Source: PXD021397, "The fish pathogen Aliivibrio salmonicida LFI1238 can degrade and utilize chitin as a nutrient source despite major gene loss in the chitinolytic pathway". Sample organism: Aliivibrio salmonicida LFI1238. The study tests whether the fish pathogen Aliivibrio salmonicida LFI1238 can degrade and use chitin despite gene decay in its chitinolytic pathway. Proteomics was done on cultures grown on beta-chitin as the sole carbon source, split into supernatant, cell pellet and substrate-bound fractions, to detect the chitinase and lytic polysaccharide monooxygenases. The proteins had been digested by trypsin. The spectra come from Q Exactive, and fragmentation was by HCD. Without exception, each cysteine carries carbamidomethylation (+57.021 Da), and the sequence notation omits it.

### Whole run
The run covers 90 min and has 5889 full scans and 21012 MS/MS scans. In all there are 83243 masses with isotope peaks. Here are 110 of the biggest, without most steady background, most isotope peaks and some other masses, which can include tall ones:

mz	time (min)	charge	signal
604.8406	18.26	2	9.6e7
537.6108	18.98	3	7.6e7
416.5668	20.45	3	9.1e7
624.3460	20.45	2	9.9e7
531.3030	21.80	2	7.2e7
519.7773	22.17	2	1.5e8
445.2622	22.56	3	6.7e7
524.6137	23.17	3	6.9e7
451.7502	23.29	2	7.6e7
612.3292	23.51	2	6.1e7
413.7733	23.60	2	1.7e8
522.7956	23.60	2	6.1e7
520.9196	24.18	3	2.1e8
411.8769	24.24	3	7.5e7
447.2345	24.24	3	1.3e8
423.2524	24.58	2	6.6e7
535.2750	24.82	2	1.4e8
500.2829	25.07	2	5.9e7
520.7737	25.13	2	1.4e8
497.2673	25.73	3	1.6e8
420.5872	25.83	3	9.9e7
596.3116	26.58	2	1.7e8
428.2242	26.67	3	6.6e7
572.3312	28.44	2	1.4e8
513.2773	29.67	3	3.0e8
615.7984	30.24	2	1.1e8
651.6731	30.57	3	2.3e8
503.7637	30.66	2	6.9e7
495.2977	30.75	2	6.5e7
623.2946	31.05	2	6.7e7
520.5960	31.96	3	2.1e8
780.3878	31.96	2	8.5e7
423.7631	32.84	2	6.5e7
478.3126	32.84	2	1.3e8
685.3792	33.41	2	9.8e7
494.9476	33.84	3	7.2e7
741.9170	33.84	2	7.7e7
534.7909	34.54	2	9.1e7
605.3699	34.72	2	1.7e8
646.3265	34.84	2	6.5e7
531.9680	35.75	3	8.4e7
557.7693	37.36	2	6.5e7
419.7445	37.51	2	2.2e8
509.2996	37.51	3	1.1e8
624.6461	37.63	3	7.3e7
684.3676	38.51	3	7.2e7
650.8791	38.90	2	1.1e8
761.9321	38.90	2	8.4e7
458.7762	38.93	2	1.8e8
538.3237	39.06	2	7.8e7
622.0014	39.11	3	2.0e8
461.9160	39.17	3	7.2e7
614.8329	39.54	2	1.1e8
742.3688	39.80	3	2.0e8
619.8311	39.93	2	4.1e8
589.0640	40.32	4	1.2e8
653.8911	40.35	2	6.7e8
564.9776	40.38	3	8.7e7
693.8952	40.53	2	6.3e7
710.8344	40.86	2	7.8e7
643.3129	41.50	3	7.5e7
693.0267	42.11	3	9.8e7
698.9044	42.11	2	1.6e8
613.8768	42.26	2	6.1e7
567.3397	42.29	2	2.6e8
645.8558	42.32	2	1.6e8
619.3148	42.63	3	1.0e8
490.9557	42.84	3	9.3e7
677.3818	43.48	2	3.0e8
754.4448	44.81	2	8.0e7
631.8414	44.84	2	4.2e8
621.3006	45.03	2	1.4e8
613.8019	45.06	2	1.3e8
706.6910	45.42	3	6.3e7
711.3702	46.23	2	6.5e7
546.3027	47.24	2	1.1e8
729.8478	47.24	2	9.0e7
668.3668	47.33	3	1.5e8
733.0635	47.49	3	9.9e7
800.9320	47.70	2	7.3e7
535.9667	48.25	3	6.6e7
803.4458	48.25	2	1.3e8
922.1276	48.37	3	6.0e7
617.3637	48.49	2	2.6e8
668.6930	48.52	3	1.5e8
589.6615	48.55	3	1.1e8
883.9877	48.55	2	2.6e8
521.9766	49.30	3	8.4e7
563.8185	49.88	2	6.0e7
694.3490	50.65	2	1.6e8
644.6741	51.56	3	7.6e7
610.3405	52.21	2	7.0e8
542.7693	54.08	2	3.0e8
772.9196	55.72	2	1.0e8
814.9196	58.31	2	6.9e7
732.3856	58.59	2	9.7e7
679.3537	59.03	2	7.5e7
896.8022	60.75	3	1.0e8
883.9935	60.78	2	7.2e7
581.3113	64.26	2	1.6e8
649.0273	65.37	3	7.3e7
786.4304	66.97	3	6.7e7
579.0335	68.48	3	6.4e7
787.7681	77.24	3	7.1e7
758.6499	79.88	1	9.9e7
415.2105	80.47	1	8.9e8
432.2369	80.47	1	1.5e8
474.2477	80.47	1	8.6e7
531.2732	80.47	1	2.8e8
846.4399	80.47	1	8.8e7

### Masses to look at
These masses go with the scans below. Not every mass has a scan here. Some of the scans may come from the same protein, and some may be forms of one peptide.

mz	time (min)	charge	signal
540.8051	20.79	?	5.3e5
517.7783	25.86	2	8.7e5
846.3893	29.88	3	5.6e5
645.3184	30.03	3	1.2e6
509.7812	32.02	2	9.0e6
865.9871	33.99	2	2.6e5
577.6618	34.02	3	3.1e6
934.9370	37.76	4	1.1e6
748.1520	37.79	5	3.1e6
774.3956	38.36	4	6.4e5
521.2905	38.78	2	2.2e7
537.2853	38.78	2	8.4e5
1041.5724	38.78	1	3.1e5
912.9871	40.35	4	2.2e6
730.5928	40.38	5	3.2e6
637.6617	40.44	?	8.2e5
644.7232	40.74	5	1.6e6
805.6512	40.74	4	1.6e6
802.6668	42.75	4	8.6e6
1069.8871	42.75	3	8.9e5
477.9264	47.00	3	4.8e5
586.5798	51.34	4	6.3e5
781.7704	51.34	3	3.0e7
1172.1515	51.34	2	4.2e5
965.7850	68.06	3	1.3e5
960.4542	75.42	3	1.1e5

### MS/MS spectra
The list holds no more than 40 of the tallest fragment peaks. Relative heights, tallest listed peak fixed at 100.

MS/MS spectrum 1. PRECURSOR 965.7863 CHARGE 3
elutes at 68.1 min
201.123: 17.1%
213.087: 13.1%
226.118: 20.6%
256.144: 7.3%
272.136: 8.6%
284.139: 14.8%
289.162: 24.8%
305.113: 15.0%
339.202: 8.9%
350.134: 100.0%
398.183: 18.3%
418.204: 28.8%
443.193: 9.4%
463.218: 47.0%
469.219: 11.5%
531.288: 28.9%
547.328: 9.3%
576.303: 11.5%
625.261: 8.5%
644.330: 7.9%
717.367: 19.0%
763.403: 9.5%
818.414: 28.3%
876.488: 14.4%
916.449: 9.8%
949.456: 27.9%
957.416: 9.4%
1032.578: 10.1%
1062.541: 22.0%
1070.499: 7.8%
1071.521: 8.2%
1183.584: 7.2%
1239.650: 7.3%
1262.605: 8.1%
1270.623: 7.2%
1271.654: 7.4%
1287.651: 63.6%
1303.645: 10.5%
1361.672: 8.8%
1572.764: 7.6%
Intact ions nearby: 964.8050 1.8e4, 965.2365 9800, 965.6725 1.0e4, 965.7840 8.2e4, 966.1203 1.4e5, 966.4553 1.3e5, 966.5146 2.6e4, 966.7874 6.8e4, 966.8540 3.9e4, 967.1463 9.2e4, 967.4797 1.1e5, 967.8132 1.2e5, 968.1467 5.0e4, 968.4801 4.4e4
Assigned peaks: 226.118 (int PQ), 256.144 (int PW-CO), 272.136 (y2-NH3+), 284.139 (int PW), 289.162 (y2+), 339.202 (int PQL), 350.134 (b3+), 398.183 (int PWN), 418.204 (y3+), 463.218 (b4+), 469.219 (int PWNA), 531.288 (y4+), 576.303 (b5+), 644.330 (y10++), 717.367 (y5+), 818.414 (y6+), 949.456 (y7+), 1062.541 (y8+), 1270.623 (y10-NH3+), 1287.651 (y10+)
Putative peptide: DAYLIDTPWNASNM(ox)PQLMTWIENR (fairly high)

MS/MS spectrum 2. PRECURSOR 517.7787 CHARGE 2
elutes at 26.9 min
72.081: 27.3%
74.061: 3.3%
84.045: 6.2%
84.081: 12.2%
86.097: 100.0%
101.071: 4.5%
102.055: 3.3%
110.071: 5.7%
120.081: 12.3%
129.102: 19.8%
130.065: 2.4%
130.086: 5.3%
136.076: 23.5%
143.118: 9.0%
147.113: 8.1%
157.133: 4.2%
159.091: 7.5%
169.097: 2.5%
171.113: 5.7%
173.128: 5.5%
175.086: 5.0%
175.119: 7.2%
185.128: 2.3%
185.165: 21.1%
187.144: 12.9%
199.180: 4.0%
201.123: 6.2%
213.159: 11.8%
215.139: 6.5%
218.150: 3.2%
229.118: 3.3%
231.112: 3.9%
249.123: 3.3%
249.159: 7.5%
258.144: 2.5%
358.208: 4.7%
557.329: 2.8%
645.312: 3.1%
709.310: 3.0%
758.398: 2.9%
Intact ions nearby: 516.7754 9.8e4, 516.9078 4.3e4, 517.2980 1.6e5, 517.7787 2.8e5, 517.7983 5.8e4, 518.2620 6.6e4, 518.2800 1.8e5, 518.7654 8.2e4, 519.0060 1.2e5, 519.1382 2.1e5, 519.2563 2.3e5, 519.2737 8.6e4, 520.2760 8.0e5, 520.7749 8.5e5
Assigned peaks: 72.081 (V immonium), 86.097 (L/I immonium), 143.118 (int LG-CO), 171.113 (int LG), 175.119 (y1+), 185.165 (a2+), 213.159 (b2+), 645.312 (y6-CH4SO+), 709.310 (y6+), 758.398 (y7-CH4SO+)
Putative peptide: VLLGGCLM(ox)R (fairly high)

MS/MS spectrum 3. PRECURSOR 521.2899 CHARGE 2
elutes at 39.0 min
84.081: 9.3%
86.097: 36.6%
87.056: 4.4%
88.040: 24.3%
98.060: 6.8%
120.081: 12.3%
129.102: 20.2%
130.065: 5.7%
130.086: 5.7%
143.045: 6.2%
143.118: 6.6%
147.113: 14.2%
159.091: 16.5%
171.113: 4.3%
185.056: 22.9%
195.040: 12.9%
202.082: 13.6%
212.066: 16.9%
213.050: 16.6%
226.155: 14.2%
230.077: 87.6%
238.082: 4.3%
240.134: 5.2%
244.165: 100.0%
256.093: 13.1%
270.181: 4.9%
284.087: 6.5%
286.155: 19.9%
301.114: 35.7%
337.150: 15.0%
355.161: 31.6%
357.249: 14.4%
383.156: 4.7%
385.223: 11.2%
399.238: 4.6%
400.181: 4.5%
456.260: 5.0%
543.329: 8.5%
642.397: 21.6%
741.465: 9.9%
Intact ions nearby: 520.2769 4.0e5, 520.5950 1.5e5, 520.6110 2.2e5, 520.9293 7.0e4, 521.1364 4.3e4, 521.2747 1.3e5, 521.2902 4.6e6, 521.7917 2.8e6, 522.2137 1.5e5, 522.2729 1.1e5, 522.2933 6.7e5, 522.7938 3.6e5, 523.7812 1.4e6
Assigned peaks: 84.081 (K-NH3 immonium), 86.097 (L/I immonium), 87.056 (N immonium), 88.040 (a1+), 129.102 (y1-H2O+), 130.086 (y1-NH3+), 143.118 (int AV-CO), 147.113 (y1+), 159.091 (W immonium), 171.113 (int AV), 202.082 (a2+), 212.066 (b2-H2O+), 213.050 (b2-NH3+), 226.155 (y2-H2O+), 230.077 (b2+), 244.165 (y2+), 270.181 (int AVV), 284.087 (b3-NH3+), 286.155 (int VW), 301.114 (b3+), 357.249 (y3+), 383.156 (b4-NH3+), 385.223 (int VVW), 399.238 (int VWL), 400.181 (b4+), 456.260 (int AVVW), 543.329 (y4+), 642.397 (y5+), 741.465 (y6+)
Putative peptide: DNAVVWLPK (high)

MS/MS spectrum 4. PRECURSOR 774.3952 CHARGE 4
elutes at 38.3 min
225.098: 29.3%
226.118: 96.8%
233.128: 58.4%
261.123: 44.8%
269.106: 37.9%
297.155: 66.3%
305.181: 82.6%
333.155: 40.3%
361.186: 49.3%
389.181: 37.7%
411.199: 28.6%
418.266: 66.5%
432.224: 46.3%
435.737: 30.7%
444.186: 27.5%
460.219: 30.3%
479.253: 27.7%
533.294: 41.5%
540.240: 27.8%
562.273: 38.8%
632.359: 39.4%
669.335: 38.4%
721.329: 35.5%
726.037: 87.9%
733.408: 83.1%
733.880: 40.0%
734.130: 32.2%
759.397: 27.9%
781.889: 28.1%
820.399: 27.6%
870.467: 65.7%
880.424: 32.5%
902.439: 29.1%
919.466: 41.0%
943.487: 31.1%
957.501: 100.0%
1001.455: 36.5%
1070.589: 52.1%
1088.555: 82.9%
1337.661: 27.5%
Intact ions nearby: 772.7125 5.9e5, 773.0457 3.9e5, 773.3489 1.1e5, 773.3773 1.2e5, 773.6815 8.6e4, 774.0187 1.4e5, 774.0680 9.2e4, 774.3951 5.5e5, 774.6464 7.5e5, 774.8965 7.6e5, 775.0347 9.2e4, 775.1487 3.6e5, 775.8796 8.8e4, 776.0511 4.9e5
Assigned peaks: 225.098 (int SH), 226.118 (int PQ), 233.128 (a2+), 261.123 (b2+), 297.155 (int PQA), 305.181 (y3+), 333.155 (int ANF), 361.186 (a3+), 389.181 (b3+), 411.199 (int PQAN), 418.266 (y4+), 432.224 (a4+), 435.737 (y8++), 460.219 (b4+), 479.253 (y9++), 533.294 (y5+), 562.273 (int PGHGNV), 632.359 (y6+), 721.329 (b6+), 726.037 (y22+++), 733.408 (y7+), 820.399 (b7+), 870.467 (y8+), 902.439 (b8-NH3+), 919.466 (b8+), 957.501 (y9+), 1070.589 (y10+), 1088.555 (y22++)
Putative peptide: YPQANFVVPGHGNVGEGTSIISHTVDITGK (fairly high)

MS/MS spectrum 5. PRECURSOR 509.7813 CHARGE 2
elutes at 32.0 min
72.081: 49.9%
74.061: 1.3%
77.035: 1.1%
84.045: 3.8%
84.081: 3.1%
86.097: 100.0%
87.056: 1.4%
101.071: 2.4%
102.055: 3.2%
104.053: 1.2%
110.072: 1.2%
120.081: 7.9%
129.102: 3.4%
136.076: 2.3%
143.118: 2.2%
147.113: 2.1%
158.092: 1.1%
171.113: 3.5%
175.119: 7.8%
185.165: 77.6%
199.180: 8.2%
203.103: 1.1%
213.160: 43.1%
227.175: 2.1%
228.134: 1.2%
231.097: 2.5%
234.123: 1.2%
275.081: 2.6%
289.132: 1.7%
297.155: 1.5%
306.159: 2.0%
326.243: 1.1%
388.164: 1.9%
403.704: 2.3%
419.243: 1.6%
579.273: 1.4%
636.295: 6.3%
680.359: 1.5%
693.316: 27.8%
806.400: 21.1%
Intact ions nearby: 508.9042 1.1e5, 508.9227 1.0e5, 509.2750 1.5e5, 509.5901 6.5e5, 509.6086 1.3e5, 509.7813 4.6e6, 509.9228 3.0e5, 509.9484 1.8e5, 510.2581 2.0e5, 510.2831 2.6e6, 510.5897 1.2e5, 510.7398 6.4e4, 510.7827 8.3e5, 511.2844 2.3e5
Relative to scan 2, this peptide measures about 15.99 Da lighter. Recurring here: scan 2's b2+ and y1+. Moved by the same mass: scan 2's y6+ to 693.316.
Assigned peaks: 72.081 (V immonium), 86.097 (L/I immonium), 104.053 (M immonium), 143.118 (int LG-CO), 158.092 (y1-NH3+), 171.113 (int LG), 175.119 (y1+), 185.165 (a2+), 199.180 (int LL-CO), 213.160 (b2+), 227.175 (int LL), 228.134 (int LGG), 275.081 (int GGC), 289.132 (y2-NH3+), 306.159 (y2+), 326.243 (b3+), 388.164 (int LGGC), 403.704 (y7++), 419.243 (y3+), 579.273 (y4+), 636.295 (y5+), 693.316 (y6+), 806.400 (y7+)
Putative peptide: VLLGGCLMR (high)

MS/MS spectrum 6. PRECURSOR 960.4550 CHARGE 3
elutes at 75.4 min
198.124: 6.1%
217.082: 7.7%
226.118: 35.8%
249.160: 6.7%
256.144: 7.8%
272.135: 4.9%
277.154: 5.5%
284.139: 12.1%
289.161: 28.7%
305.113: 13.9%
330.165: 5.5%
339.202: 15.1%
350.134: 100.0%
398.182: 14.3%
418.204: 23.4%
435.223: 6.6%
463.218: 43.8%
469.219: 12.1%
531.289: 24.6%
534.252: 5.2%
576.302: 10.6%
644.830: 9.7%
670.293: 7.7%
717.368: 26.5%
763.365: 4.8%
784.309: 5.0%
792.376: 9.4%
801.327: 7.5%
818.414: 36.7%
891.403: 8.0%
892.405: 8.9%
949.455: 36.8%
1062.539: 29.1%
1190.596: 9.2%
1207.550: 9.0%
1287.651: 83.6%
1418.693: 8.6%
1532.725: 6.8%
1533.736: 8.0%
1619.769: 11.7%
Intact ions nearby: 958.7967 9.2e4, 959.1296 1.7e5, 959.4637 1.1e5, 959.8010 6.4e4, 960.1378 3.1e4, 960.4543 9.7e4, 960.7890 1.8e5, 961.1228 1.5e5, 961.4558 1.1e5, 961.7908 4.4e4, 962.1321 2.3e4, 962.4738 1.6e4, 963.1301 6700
Compared with scan 1, this peptide measures about 15.99 Da lighter. The peaks in common include that scan's y2+, y3+, y4+, y5+, y6+, y7+, y8+ and y10+.
Assigned peaks: 198.124 (int PQ-CO), 217.082 (int DT), 226.118 (int PQ), 249.160 (int YL-CO), 256.144 (int PW-CO), 272.135 (y2-NH3+), 277.154 (int YL), 284.139 (int PW), 289.161 (y2+), 330.165 (int IDT), 339.202 (int PQL), 350.134 (b3+), 398.182 (int PWN), 418.204 (y3+), 435.223 (a4+), 463.218 (b4+), 469.219 (int PWNA), 531.289 (y4+), 576.302 (b5+), 670.293 (int PWNASN), 717.368 (y5+), 792.376 (b7+), 818.414 (y6+), 949.455 (y7+), 1062.539 (y8+), 1190.596 (y9+), 1287.651 (y10+), 1418.693 (y11+), 1532.725 (y12+), 1533.736 (y12+ 13C), 1619.769 (y13+)
Putative peptide: DAYLIDTPWNASNMPQLMTWIENR (high)

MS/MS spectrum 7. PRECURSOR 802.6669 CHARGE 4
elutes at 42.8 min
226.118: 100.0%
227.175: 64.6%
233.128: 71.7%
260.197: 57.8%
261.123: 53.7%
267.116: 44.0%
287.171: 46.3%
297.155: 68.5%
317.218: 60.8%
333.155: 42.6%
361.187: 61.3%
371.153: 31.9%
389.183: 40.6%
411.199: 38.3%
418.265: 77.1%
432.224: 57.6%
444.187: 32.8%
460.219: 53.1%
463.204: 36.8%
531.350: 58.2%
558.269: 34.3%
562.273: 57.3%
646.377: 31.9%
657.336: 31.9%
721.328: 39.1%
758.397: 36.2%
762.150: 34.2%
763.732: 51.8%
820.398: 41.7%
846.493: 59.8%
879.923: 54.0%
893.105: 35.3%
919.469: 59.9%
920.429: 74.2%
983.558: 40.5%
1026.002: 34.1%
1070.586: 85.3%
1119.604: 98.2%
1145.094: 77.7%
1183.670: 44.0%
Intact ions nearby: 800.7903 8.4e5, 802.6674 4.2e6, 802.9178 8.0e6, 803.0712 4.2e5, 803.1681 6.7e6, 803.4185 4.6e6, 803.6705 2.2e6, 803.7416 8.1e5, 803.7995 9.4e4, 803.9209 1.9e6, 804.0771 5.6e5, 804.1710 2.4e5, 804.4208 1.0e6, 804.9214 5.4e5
Compared with scan 4, the neutral mass is about 113.09 Da heavier. Recurring here: that scan's b2+, b3+, b4+, b6+, b7+ and b8+. Shifted by that mass: that scan's y3+ to 418.265 (y4+ here), y4+ to 531.350 (y5+ here), y5+ to 646.377 (y6+ here), y7+ to 846.493 (y8+ here), y8+ to 983.558 (y9+ here).
Assigned peaks: 226.118 (int PQ), 227.175 (int II), 233.128 (a2+), 260.197 (y2+), 261.123 (b2+), 287.171 (int TGK), 297.155 (int PQA), 317.218 (y3+), 333.155 (int ANF), 361.187 (a3+), 389.183 (b3+), 411.199 (int PQAN), 418.265 (y4+), 432.224 (a4+), 460.219 (b4+), 463.204 (int PGHGN), 531.350 (y5+), 558.269 (int PQANF), 562.273 (int PGHGNV), 646.377 (y6+), 657.336 (int PQANFV), 721.328 (b6+), 763.732 (y23+++), 820.398 (b7+), 846.493 (y8+), 893.105 (b26+++), 919.469 (b8+), 983.558 (y9+), 1070.586 (y10+), 1145.094 (y23++), 1183.670 (y11+)
Putative peptide: YPQANFVVPGHGNVGEGTSIISHTVDITGKI (high)

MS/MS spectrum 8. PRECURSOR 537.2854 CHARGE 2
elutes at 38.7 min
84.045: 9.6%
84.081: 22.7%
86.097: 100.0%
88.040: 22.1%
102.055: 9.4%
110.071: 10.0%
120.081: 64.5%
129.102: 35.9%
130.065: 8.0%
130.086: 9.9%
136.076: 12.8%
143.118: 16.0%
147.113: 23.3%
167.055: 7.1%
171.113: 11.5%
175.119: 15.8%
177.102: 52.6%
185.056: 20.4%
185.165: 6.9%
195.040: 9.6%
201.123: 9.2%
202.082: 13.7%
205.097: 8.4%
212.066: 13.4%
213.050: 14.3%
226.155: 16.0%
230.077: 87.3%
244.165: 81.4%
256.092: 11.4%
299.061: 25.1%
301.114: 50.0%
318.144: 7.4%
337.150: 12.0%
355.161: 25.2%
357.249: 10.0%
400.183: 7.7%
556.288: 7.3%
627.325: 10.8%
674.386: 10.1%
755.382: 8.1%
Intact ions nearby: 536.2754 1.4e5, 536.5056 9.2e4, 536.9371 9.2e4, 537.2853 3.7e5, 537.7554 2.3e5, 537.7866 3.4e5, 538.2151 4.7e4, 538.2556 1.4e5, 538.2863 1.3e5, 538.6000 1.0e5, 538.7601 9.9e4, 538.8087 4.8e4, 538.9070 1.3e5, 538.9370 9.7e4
Against scan 3, the neutral mass is about 31.99 Da heavier. The peaks in common include scan 3's b2+, b3+, b4+, y1+, y2+ and y3+. Moved by the same mass: that scan's y5+ to 674.386.
Assigned peaks: 84.081 (K-NH3 immonium), 86.097 (L/I immonium), 88.040 (a1+), 129.102 (y1-H2O+), 130.086 (y1-NH3+), 143.118 (int AV-CO), 147.113 (y1+), 171.113 (int AV), 202.082 (a2+), 212.066 (b2-H2O+), 213.050 (b2-NH3+), 226.155 (y2-H2O+), 230.077 (b2+), 244.165 (y2+), 301.114 (b3+), 318.144 (int VW(diox)), 357.249 (y3+), 400.183 (b4+), 674.386 (y5+)
Putative peptide: DNAVVW(diox)LPK (fairly high)

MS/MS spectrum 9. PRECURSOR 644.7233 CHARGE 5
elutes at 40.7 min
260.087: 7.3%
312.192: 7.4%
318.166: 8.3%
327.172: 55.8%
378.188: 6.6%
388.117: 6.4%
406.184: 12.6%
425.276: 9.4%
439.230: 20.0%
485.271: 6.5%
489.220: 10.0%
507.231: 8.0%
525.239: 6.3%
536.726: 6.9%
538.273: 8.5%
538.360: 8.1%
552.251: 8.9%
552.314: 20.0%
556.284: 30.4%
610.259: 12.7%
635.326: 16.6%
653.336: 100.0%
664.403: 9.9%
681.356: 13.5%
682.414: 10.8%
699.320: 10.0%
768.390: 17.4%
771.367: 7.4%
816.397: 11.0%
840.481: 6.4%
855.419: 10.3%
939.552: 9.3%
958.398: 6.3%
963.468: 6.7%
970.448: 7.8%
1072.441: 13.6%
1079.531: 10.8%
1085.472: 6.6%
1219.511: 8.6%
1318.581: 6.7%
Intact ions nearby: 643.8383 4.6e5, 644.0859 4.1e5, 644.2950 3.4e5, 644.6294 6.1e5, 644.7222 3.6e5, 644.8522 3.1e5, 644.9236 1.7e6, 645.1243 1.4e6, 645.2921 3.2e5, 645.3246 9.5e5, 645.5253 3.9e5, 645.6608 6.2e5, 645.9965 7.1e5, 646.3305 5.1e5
Assigned peaks: 260.087 (int SGD), 318.166 (y7-H2O++), 327.172 (y7++), 406.184 (b4-H2O+), 485.271 (int LENK), 507.231 (int PGGGHT), 536.726 (b10++), 538.273 (y6-H2O+), 552.251 (b5+), 556.284 (y6+), 610.259 (b11++), 635.326 (y7-H2O+), 653.336 (y7+), 699.320 (b6+), 816.397 (y8+), 958.398 (b9+), 963.468 (y9+), 1072.441 (b10+), 1079.531 (b19++), 1219.511 (b11+), 1318.581 (b12+)
Putative peptide: ATNHQFSGDNFVLLENKIEVFYPGGGHTK (fairly high)

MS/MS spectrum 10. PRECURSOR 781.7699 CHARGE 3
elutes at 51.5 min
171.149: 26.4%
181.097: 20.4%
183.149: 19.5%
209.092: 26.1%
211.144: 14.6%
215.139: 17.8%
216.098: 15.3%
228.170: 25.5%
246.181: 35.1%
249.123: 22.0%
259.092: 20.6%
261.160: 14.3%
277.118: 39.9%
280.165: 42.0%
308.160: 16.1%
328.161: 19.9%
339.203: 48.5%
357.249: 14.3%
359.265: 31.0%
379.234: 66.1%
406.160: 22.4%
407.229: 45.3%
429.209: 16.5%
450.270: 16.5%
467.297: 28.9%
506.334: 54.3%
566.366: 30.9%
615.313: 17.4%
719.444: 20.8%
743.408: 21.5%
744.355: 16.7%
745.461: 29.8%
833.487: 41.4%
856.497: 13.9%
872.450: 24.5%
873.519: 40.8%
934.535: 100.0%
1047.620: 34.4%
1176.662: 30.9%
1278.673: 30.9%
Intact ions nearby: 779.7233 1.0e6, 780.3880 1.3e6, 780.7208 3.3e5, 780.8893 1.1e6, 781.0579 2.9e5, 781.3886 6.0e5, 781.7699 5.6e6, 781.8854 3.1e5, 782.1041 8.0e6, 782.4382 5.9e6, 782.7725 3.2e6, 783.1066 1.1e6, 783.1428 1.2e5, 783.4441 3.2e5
Assigned peaks: 183.149 (int PL-CO), 209.092 (b2-H2O+), 211.144 (int PL), 215.139 (int IT), 216.098 (int TN), 228.170 (y2-H2O+), 246.181 (y2+), 249.123 (int FE-CO), 259.092 (int EE), 261.160 (int FL), 277.118 (int FE), 308.160 (b3-H2O+), 328.161 (int NNV), 339.203 (int PLQ), 359.265 (y3+), 406.160 (int FEE), 407.229 (b4-H2O+), 429.209 (int TNNV), 467.297 (int KPLQ), 506.334 (y4+), 615.313 (int PLQFE), 719.444 (y6+), 744.355 (int PLQFEE), 745.461 (b7-H2O+), 833.487 (y7+), 873.519 (b8-H2O+), 934.535 (y8+), 1047.620 (y9+), 1176.662 (y10+), 1278.673 (b11-H2O+)
Putative peptide: EPVVKPLQFEEITNNVFLVK (fairly high)

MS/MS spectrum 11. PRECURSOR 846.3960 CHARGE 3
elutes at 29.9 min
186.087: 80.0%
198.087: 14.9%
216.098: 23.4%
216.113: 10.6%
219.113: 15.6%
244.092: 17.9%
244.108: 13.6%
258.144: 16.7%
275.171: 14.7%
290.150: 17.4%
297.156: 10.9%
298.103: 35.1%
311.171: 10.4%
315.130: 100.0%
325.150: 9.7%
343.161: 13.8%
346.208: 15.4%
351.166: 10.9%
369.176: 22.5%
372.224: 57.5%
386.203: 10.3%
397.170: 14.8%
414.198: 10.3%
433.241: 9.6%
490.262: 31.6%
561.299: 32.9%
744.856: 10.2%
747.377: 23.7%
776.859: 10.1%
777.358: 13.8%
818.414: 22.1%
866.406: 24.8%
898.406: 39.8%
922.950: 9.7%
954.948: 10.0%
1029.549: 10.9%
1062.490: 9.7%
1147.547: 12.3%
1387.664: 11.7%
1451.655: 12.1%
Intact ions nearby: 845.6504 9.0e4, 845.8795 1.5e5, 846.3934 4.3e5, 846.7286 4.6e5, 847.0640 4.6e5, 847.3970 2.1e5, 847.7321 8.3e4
Assigned peaks: 186.087 (b2+), 198.087 (int NT-H2O), 216.098 (int NT), 216.113 (int GW-CO), 244.092 (int NE), 244.108 (int GW), 258.144 (y2-NH3+), 275.171 (y2+), 298.103 (b3-NH3+), 315.130 (b3+), 325.150 (int NEV-H2O), 343.161 (int NEV), 346.208 (y3+), 386.203 (a4+), 397.170 (b4-NH3+), 414.198 (b4+), 433.241 (y4+), 490.262 (y5+), 561.299 (y6+), 744.856 (y15-CH4SO++), 747.377 (y7+), 776.859 (y15++), 777.358 (y15++ 13C), 818.414 (y8+), 866.406 (y17-CH4SO++), 898.406 (y17++), 922.950 (y18-CH4SO++), 954.948 (y18++), 1029.549 (y10-CH4SO+), 1062.490 (y20++), 1387.664 (y14-CH4SO+), 1451.655 (y14+)
Putative peptide: ANEVNTIGWTGDADM(ox)KAWAGSAQK (high)

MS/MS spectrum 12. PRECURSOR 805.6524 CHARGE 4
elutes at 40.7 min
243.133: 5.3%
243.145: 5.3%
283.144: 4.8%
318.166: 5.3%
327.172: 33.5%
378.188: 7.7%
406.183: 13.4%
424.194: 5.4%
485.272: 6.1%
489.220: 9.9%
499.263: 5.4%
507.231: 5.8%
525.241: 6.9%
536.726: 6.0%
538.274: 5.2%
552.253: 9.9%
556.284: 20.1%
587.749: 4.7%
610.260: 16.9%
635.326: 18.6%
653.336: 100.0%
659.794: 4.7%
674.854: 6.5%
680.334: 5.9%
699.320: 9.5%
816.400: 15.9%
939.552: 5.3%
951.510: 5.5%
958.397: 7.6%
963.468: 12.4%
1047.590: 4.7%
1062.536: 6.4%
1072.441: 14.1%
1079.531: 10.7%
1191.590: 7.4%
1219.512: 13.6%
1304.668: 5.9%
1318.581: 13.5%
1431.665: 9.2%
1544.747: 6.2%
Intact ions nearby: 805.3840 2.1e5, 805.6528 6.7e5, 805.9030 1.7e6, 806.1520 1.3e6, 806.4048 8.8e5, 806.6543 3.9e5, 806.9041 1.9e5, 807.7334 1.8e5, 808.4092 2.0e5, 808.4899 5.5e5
Same neutral mass as scan 9, in a different charge state and at about the same time. The peaks in common include that scan's b11++, b12+, b19++, y6+, y7+, y7++, y8+ and y9+.
Assigned peaks: 243.133 (int LE), 243.145 (int NK), 318.166 (y7-H2O++), 327.172 (y7++), 406.183 (b4-H2O+), 424.194 (b4+), 485.272 (int LENK), 499.263 (y5+), 507.231 (int PGGGHT), 536.726 (b10++), 538.274 (y6-H2O+), 552.253 (b5+), 556.284 (y6+), 610.260 (b11++), 635.326 (y7-H2O+), 653.336 (y7+), 659.794 (b12++), 699.320 (b6+), 816.400 (y8+), 951.510 (y17++), 958.397 (b9+), 963.468 (y9+), 1062.536 (y10+), 1072.441 (b10+), 1079.531 (b19++), 1219.512 (b11+), 1304.668 (y12+), 1318.581 (b12+), 1431.665 (b13+), 1544.747 (b14+)
Putative peptide: ATNHQFSGDNFVLLENKIEVFYPGGGHTK (high)

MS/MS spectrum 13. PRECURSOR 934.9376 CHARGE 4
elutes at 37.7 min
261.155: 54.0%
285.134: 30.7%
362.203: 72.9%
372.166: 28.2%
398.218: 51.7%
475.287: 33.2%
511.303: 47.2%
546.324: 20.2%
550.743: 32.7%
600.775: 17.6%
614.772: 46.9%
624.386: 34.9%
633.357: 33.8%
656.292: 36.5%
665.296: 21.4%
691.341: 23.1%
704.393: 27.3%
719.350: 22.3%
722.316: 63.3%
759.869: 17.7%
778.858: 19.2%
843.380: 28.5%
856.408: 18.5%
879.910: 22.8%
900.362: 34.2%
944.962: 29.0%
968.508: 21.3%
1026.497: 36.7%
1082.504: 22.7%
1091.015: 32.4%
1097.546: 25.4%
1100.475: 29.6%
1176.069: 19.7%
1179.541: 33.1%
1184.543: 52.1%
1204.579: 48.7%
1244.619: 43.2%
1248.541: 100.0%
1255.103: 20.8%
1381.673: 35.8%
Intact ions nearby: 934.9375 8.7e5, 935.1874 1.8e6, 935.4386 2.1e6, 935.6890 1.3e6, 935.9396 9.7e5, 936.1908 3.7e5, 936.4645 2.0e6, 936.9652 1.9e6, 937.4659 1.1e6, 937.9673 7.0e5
Assigned peaks: 261.155 (y2+), 285.134 (int HF), 362.203 (y3+), 372.166 (int FSH), 475.287 (y4+), 546.324 (y5+), 550.743 (b9++), 614.772 (b10++), 633.357 (y6+), 656.292 (b11-H2O++), 665.296 (b11++), 691.341 (y12++), 704.393 (y7+), 719.350 (b6+), 722.316 (b13++), 759.869 (y13++), 778.858 (b14++), 843.380 (b15++), 856.408 (b7+), 879.910 (y15-NH3++), 944.962 (y16++), 968.508 (y9+), 1026.497 (y17++), 1082.504 (y18-NH3++), 1091.015 (y18++), 1097.546 (y10+), 1100.475 (b9+), 1176.069 (y20++), 1179.541 (y30+++), 1204.579 (y21++), 1244.619 (y11+), 1255.103 (y22++), 1381.673 (y12+)
Putative peptide: TVFSHFHEDQTGGLEYLQEHHFETYASALTNK (high)

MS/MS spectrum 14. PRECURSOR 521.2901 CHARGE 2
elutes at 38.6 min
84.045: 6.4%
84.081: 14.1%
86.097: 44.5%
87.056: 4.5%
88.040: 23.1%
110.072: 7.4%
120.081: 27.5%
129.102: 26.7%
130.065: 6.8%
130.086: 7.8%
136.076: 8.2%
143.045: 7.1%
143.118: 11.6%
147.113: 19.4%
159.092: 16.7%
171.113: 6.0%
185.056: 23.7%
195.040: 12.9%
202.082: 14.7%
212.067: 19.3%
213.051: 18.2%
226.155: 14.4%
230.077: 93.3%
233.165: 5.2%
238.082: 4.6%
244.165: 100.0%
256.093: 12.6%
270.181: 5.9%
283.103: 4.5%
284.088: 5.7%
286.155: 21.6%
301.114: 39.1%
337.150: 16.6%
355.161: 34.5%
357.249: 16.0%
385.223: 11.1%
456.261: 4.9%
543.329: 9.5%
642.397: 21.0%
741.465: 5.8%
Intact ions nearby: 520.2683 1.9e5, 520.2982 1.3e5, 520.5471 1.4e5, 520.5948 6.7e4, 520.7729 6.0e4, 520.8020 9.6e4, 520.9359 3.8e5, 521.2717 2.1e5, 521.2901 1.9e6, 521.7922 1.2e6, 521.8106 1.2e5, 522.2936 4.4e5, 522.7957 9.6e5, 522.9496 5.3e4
The same precursor as scan 3 and at about the same time. The peaks in common include scan 3's b2+, b3+, y1+, y2+, y3+, y4+, y5+ and y6+.
Assigned peaks: 84.081 (K-NH3 immonium), 86.097 (L/I immonium), 87.056 (N immonium), 88.040 (a1+), 129.102 (y1-H2O+), 130.086 (y1-NH3+), 143.118 (int AV-CO), 147.113 (y1+), 159.092 (W immonium), 171.113 (int AV), 202.082 (a2+), 212.067 (b2-H2O+), 213.051 (b2-NH3+), 226.155 (y2-H2O+), 230.077 (b2+), 244.165 (y2+), 270.181 (int AVV), 283.103 (b3-H2O+), 284.088 (b3-NH3+), 286.155 (int VW), 301.114 (b3+), 357.249 (y3+), 385.223 (int VVW), 456.261 (int AVVW), 543.329 (y4+), 642.397 (y5+), 741.465 (y6+)
Putative peptide: DNAVVWLPK (high)

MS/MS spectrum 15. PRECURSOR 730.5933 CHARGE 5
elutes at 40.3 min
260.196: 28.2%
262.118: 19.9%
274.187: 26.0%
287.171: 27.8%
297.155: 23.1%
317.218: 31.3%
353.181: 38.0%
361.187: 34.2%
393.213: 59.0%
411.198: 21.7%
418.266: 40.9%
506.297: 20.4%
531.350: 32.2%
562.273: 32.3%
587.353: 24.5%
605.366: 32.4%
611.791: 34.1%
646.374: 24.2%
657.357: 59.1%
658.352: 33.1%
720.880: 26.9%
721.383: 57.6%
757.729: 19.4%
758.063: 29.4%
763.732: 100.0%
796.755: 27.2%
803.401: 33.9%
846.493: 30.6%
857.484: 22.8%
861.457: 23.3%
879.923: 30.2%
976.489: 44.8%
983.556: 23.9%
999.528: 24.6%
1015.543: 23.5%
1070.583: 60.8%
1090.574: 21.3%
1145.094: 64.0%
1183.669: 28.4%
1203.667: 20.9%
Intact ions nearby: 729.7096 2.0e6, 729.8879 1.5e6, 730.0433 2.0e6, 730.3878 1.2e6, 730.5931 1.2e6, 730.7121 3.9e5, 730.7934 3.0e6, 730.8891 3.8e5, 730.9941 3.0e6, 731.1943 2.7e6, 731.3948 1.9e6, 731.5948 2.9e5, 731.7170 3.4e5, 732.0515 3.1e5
Relative to scan 7, the neutral mass is about 441.29 Da heavier. The peaks in common include scan 7's y5+, y6+, y8+, y9+, y10+, y11+, y23++ and y23+++.
Assigned peaks: 260.196 (y2+), 262.118 (int NF), 287.171 (int TGK), 297.155 (int PQA), 317.218 (y3+), 361.187 (int NFV), 393.213 (int TKY), 411.198 (int PQAN), 418.266 (y4+), 506.297 (int LTKY), 531.350 (y5+), 562.273 (int PGHGNV), 587.353 (b5-H2O+), 605.366 (b5+), 646.374 (y6+), 763.732 (y23+++), 796.755 (y24+++), 846.493 (y8+), 983.556 (y9+), 999.528 (y20++), 1070.583 (y10+), 1145.094 (y23++), 1183.669 (y11+)
Putative peptide: VLTKYPQANFVVPGHGNVGEGTSIISHTVDITGKI (fairly high)

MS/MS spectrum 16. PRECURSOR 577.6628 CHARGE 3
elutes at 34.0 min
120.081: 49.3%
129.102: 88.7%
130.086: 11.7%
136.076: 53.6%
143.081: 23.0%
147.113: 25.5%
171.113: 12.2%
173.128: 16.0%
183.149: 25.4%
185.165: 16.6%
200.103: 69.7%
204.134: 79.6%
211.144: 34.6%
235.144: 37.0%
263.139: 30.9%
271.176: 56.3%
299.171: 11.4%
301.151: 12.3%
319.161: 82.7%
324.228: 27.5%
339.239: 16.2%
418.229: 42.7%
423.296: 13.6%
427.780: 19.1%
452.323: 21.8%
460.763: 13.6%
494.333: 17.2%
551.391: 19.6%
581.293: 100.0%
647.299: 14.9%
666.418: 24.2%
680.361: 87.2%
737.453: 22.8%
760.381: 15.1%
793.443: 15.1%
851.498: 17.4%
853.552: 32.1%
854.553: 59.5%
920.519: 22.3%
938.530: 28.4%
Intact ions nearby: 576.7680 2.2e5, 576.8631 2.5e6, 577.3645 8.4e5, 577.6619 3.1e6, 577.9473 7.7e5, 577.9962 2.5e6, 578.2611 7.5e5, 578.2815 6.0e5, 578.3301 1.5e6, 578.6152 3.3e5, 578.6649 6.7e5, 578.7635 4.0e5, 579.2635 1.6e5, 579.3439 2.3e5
Assigned peaks: 129.102 (y1-H2O+), 130.086 (y1-NH3+), 136.076 (Y immonium), 147.113 (y1+), 183.149 (int PI-CO), 204.134 (y2+), 211.144 (int PI), 235.144 (int VY-CO), 263.139 (int VY), 301.151 (y3-H2O+), 319.161 (y3+), 324.228 (int PIL), 339.239 (b3+), 418.229 (y4+), 423.296 (int PILV), 452.323 (b4+), 460.763 (b9-H2O++), 551.391 (b5+), 581.293 (y5+), 666.418 (b6+), 680.361 (y6+), 737.453 (b7+), 793.443 (y7+), 851.498 (b8+), 920.519 (b9-H2O+), 938.530 (b9+)
Putative peptide: KPILVDANSLVYVDGK (high)

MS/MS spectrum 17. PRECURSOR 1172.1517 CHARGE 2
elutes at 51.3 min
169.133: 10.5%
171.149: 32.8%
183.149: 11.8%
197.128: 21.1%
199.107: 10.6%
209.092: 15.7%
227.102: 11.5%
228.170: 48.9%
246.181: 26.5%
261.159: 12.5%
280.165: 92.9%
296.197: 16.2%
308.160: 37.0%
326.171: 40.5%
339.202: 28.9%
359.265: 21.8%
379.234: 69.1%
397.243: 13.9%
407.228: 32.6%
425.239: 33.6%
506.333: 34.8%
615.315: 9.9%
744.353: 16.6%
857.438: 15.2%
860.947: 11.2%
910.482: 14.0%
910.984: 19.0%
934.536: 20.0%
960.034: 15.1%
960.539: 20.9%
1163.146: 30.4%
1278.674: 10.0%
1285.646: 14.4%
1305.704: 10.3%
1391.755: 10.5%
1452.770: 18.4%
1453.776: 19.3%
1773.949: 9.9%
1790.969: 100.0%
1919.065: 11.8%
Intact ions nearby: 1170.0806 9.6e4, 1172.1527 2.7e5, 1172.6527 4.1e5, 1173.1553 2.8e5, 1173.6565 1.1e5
The same neutral mass as scan 10, in a different charge state and at about the same time. The peaks in common include scan 10's y2+, y3+, y4+ and y8+.
Assigned peaks: 169.133 (int PV-CO), 197.128 (int PV), 199.107 (a2+), 209.092 (b2-H2O+), 227.102 (b2+), 228.170 (y2-H2O+), 246.181 (y2+), 261.159 (int FL), 296.197 (int PVV), 308.160 (b3-H2O+), 326.171 (b3+), 339.202 (int PLQ), 359.265 (y3+), 397.243 (a4+), 407.228 (b4-H2O+), 425.239 (b4+), 506.333 (y4+), 615.315 (int PLQFE), 744.353 (int PLQFEE), 860.947 (b15-H2O++), 910.482 (b16-H2O++), 910.984 (b16-H2O++ 13C), 934.536 (y8+), 960.034 (y16++), 960.539 (y16++ 13C), 1163.146 (precursor-H2O++), 1278.674 (b11-H2O+), 1305.704 (y11+), 1391.755 (b12-H2O+), 1452.770 (y12+), 1453.776 (y12+ 13C), 1773.949 (y15-NH3+), 1790.969 (y15+), 1919.065 (y16+)
Putative peptide: EPVVKPLQFEEITNNVFLVK (high)

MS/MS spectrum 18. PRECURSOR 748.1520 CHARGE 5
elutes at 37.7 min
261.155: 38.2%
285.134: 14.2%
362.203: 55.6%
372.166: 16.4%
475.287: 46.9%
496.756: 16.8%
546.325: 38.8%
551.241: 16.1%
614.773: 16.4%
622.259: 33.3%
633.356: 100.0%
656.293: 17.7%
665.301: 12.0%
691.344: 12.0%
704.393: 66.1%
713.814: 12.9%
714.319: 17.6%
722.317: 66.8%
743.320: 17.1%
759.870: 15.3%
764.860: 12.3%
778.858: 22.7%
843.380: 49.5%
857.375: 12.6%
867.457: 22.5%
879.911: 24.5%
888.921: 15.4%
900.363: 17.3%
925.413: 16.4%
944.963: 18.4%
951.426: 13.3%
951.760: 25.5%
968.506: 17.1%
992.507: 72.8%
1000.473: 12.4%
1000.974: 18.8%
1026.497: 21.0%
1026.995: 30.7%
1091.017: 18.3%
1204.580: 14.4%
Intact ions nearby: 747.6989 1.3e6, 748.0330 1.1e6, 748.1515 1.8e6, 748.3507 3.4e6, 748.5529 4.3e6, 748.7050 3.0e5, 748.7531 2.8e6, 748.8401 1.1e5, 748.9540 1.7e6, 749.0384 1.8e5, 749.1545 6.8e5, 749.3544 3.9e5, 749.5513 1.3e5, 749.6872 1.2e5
The same neutral mass as scan 13, in a different charge state and at about the same time. Recurring here: that scan's y7+, y9+, y12++, y13++, y16++, y17++, y18++ and y21++.
Assigned peaks: 261.155 (y2+), 285.134 (int HF), 362.203 (y3+), 372.166 (int FSH), 475.287 (y4+), 546.325 (y5+), 614.773 (b10++), 633.356 (y6+), 656.293 (b11-H2O++), 665.301 (b11++), 691.344 (y12++), 704.393 (y7+), 722.317 (b13++), 759.870 (y13++), 778.858 (b14++), 843.380 (b15++), 867.457 (y8+), 879.911 (y15-NH3++), 944.963 (y16++), 968.506 (y9+), 1026.497 (y17++), 1026.995 (y17++ 13C), 1091.017 (y18++), 1204.580 (y21++)
Putative peptide: TVFSHFHEDQTGGLEYLQEHHFETYASALTNK (high)

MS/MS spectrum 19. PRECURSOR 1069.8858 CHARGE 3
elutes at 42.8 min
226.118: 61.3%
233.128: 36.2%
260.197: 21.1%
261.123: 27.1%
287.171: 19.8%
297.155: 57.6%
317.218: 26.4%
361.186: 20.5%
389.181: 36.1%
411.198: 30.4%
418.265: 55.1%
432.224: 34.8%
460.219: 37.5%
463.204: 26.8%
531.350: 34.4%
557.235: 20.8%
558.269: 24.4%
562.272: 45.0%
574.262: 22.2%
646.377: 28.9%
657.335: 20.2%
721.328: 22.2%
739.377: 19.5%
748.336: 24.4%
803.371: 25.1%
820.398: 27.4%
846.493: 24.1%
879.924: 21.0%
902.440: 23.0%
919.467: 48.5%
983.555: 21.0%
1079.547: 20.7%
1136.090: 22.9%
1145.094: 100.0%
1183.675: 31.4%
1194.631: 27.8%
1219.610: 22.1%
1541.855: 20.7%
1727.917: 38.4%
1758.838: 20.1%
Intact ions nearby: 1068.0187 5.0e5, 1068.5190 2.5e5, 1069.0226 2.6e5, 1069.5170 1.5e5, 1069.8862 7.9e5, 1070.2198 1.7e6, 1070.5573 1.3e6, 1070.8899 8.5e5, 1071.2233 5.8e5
Same neutral mass as scan 7, in a different charge state and at about the same time. The peaks in common include that scan's y3+, y4+, y5+, y6+, y8+, y9+, y11+ and y23++.
Assigned peaks: 226.118 (int PQ), 233.128 (a2+), 260.197 (y2+), 261.123 (b2+), 287.171 (int TGK), 297.155 (int PQA), 317.218 (y3+), 361.186 (a3+), 389.181 (b3+), 411.198 (int PQAN), 418.265 (y4+), 432.224 (a4+), 460.219 (b4+), 463.204 (int PGHGN), 531.350 (y5+), 557.235 (b5-NH3+), 558.269 (int PQANF), 562.272 (int PGHGNV), 574.262 (b5+), 646.377 (y6+), 657.335 (int PQANFV), 721.328 (b6+), 803.371 (b7-NH3+), 820.398 (b7+), 846.493 (y8+), 902.440 (b8-NH3+), 919.467 (b8+), 983.555 (y9+), 1136.090 (y23-H2O++), 1145.094 (y23++), 1183.675 (y11+), 1194.631 (y24++), 1541.855 (y15+), 1727.917 (y17+)
Putative peptide: YPQANFVVPGHGNVGEGTSIISHTVDITGKI (high)

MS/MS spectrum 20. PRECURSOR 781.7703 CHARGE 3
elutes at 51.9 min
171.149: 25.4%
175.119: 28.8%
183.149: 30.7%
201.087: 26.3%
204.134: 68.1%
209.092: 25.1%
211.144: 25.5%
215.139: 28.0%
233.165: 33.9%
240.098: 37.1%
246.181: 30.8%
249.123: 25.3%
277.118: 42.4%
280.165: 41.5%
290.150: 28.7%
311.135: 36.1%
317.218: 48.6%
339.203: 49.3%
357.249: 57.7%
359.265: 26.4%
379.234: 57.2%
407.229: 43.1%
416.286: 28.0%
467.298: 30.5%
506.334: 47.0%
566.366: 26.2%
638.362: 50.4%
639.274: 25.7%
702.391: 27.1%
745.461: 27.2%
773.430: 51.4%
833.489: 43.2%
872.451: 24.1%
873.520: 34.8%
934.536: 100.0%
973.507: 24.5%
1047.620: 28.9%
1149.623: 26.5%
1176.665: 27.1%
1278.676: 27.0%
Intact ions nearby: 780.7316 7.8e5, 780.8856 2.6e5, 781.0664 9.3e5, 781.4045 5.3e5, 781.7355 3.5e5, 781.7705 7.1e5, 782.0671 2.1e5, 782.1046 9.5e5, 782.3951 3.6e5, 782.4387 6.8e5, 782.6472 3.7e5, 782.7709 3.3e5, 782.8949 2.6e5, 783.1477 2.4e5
The same neutral mass as scan 17, at another charge. The peaks in common include scan 17's y2+, y3+, y4+ and y8+.
Assigned peaks: 209.092 (b2-H2O+), 246.181 (y2+), 339.203 (int PLQ), 359.265 (y3+), 407.229 (b4-H2O+), 467.298 (int KPLQ), 506.334 (y4+), 745.461 (b7-H2O+), 833.489 (y7+), 873.520 (b8-H2O+), 934.536 (y8+), 1047.620 (y9+), 1149.623 (b10-H2O+), 1176.665 (y10+), 1278.676 (b11-H2O+)
Putative peptide: EPVVKPLQFEEITNNVFLVK (fairly high)

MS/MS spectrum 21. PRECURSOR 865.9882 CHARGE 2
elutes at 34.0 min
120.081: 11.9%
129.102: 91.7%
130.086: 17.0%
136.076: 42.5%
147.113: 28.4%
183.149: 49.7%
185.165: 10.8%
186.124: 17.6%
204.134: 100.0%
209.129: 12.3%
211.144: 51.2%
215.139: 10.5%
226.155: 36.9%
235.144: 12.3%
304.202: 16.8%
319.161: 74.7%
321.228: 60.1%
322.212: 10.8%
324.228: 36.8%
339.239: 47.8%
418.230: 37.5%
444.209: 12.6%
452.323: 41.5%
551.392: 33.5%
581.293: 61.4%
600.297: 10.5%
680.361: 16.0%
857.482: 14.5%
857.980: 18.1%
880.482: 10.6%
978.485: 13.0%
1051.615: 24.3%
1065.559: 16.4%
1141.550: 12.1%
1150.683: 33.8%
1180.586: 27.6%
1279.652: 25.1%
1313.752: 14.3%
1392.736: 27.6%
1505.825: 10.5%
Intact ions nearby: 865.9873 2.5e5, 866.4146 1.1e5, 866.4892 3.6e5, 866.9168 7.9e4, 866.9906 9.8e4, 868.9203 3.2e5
Same neutral mass as scan 16, at another charge and at about the same time. The peaks in common include scan 16's b4+, b5+, y1+, y2+, y3+, y4+, y5+ and y6+.
Assigned peaks: 129.102 (y1-H2O+), 130.086 (y1-NH3+), 136.076 (Y immonium), 147.113 (y1+), 183.149 (int PI-CO), 186.124 (y2-H2O+), 204.134 (y2+), 209.129 (b2-NH3+), 211.144 (int PI), 226.155 (b2+), 319.161 (y3+), 321.228 (b3-H2O+), 322.212 (b3-NH3+), 324.228 (int PIL), 339.239 (b3+), 418.230 (y4+), 452.323 (b4+), 551.392 (b5+), 581.293 (y5+), 680.361 (y6+), 857.482 (precursor-NH3++), 857.980 (precursor-NH3++ 13C), 880.482 (y8+), 1051.615 (b10+), 1065.559 (y10+), 1150.683 (b11+), 1180.586 (y11+), 1279.652 (y12+), 1313.752 (b12+), 1392.736 (y13+), 1505.825 (y14+)
Putative peptide: KPILVDANSLVYVDGK (high)

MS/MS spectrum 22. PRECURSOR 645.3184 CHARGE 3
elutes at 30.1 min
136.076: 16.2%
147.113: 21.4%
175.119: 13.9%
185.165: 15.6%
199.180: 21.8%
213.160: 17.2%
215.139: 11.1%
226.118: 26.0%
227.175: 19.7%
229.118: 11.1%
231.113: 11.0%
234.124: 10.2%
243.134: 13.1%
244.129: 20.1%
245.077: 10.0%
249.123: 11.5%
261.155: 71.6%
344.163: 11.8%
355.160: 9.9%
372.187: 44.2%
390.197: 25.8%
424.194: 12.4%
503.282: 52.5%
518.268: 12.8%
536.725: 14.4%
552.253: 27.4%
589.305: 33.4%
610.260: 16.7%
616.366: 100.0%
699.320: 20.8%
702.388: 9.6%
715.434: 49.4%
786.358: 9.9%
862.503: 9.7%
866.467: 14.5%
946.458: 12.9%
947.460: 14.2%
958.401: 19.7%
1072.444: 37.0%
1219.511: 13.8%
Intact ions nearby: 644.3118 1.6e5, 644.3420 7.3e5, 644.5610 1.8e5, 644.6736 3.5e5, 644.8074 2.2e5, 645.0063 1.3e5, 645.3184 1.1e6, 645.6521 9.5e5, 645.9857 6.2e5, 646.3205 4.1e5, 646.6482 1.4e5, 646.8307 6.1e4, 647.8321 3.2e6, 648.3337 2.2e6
Relative to scan 9, this peptide measures about 1285.65 Da lighter. The peaks in common include that scan's b5+, b6+, b9+, b10+, b10++, b11+ and b11++.
Assigned peaks: 147.113 (y1+), 185.165 (int VL-CO), 199.180 (int LL-CO), 213.160 (int VL), 215.139 (int LE-CO), 227.175 (int LL), 243.134 (int LE), 244.129 (y2-NH3+), 261.155 (y2+), 372.187 (y3-H2O+), 390.197 (y3+), 424.194 (b4+), 503.282 (y4+), 536.725 (b10++), 552.253 (b5+), 610.260 (b11++), 616.366 (y5+), 699.320 (b6+), 715.434 (y6+), 786.358 (b7+), 862.503 (y7+), 958.401 (b9+), 1072.444 (b10+), 1219.511 (b11+)
Putative peptide: ATNHQFSGDNFVLLENK (high)
Apparently also in the isolation window: ANKPVM(ox)ITIDELAQNTR, 3+, precursor 644.01. Ions: 175.119 (y1+), 518.268 (y4+), 589.305 (y5+), 702.388 (y6+), 946.458 (y8+)

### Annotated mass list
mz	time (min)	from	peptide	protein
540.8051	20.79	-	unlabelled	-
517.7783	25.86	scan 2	VLLGGCLM(ox)R	beta-lactamase (B6EJN4)
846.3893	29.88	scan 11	ANEVNTIGWTGDADM(ox)KAWAGSAQK	beta-lactamase (B6EJN4)
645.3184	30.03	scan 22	ATNHQFSGDNFVLLENK	beta-lactamase (B6EJN4)
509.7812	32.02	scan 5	VLLGGCLMR	beta-lactamase (B6EJN4)
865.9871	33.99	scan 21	KPILVDANSLVYVDGK	beta-lactamase (B6EJN4)
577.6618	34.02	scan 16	KPILVDANSLVYVDGK	beta-lactamase (B6EJN4)
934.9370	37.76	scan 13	TVFSHFHEDQTGGLEYLQEHHFETYASALTNK	beta-lactamase (B6EJN4)
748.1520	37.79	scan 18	TVFSHFHEDQTGGLEYLQEHHFETYASALTNK	beta-lactamase (B6EJN4)
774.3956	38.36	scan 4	YPQANFVVPGHGNVGEGTSIISHTVDITGK	beta-lactamase (B6EJN4)
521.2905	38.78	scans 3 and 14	DNAVVWLPK	beta-lactamase (B6EJN4)
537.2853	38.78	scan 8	DNAVVW(diox)LPK	beta-lactamase (B6EJN4)
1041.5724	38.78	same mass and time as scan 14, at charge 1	DNAVVWLPK	beta-lactamase (B6EJN4)
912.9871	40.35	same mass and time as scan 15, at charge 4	VLTKYPQANFVVPGHGNVGEGTSIISHTVDITGKI	beta-lactamase (B6EJN4)
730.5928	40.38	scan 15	VLTKYPQANFVVPGHGNVGEGTSIISHTVDITGKI	beta-lactamase (B6EJN4)
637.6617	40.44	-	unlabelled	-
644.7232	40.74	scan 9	ATNHQFSGDNFVLLENKIEVFYPGGGHTK	beta-lactamase (B6EJN4)
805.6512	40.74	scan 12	ATNHQFSGDNFVLLENKIEVFYPGGGHTK	beta-lactamase (B6EJN4)
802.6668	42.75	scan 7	YPQANFVVPGHGNVGEGTSIISHTVDITGKI	beta-lactamase (B6EJN4)
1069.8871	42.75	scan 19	YPQANFVVPGHGNVGEGTSIISHTVDITGKI	beta-lactamase (B6EJN4)
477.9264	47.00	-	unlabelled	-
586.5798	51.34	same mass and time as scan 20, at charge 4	EPVVKPLQFEEITNNVFLVK	beta-lactamase (B6EJN4)
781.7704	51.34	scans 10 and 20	EPVVKPLQFEEITNNVFLVK	beta-lactamase (B6EJN4)
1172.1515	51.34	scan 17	EPVVKPLQFEEITNNVFLVK	beta-lactamase (B6EJN4)
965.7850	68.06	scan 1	DAYLIDTPWNASNM(ox)PQLMTWIENR	beta-lactamase (B6EJN4)
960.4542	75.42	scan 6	DAYLIDTPWNASNMPQLMTWIENR	beta-lactamase (B6EJN4)

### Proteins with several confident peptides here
- Scans 1, 2, 3, 4, 5, 6, 7, 8, 9, 10, 11, 12, 13, 14, 15, 16, 17, 18, 19, 20, 21 and 22: 12 peptides of beta-lactamase (VSAL_I1214, B6EJN4). These scans cover residues 23-42, 55-94, 101-132, 141-178 and 181-248 of its 248 residues.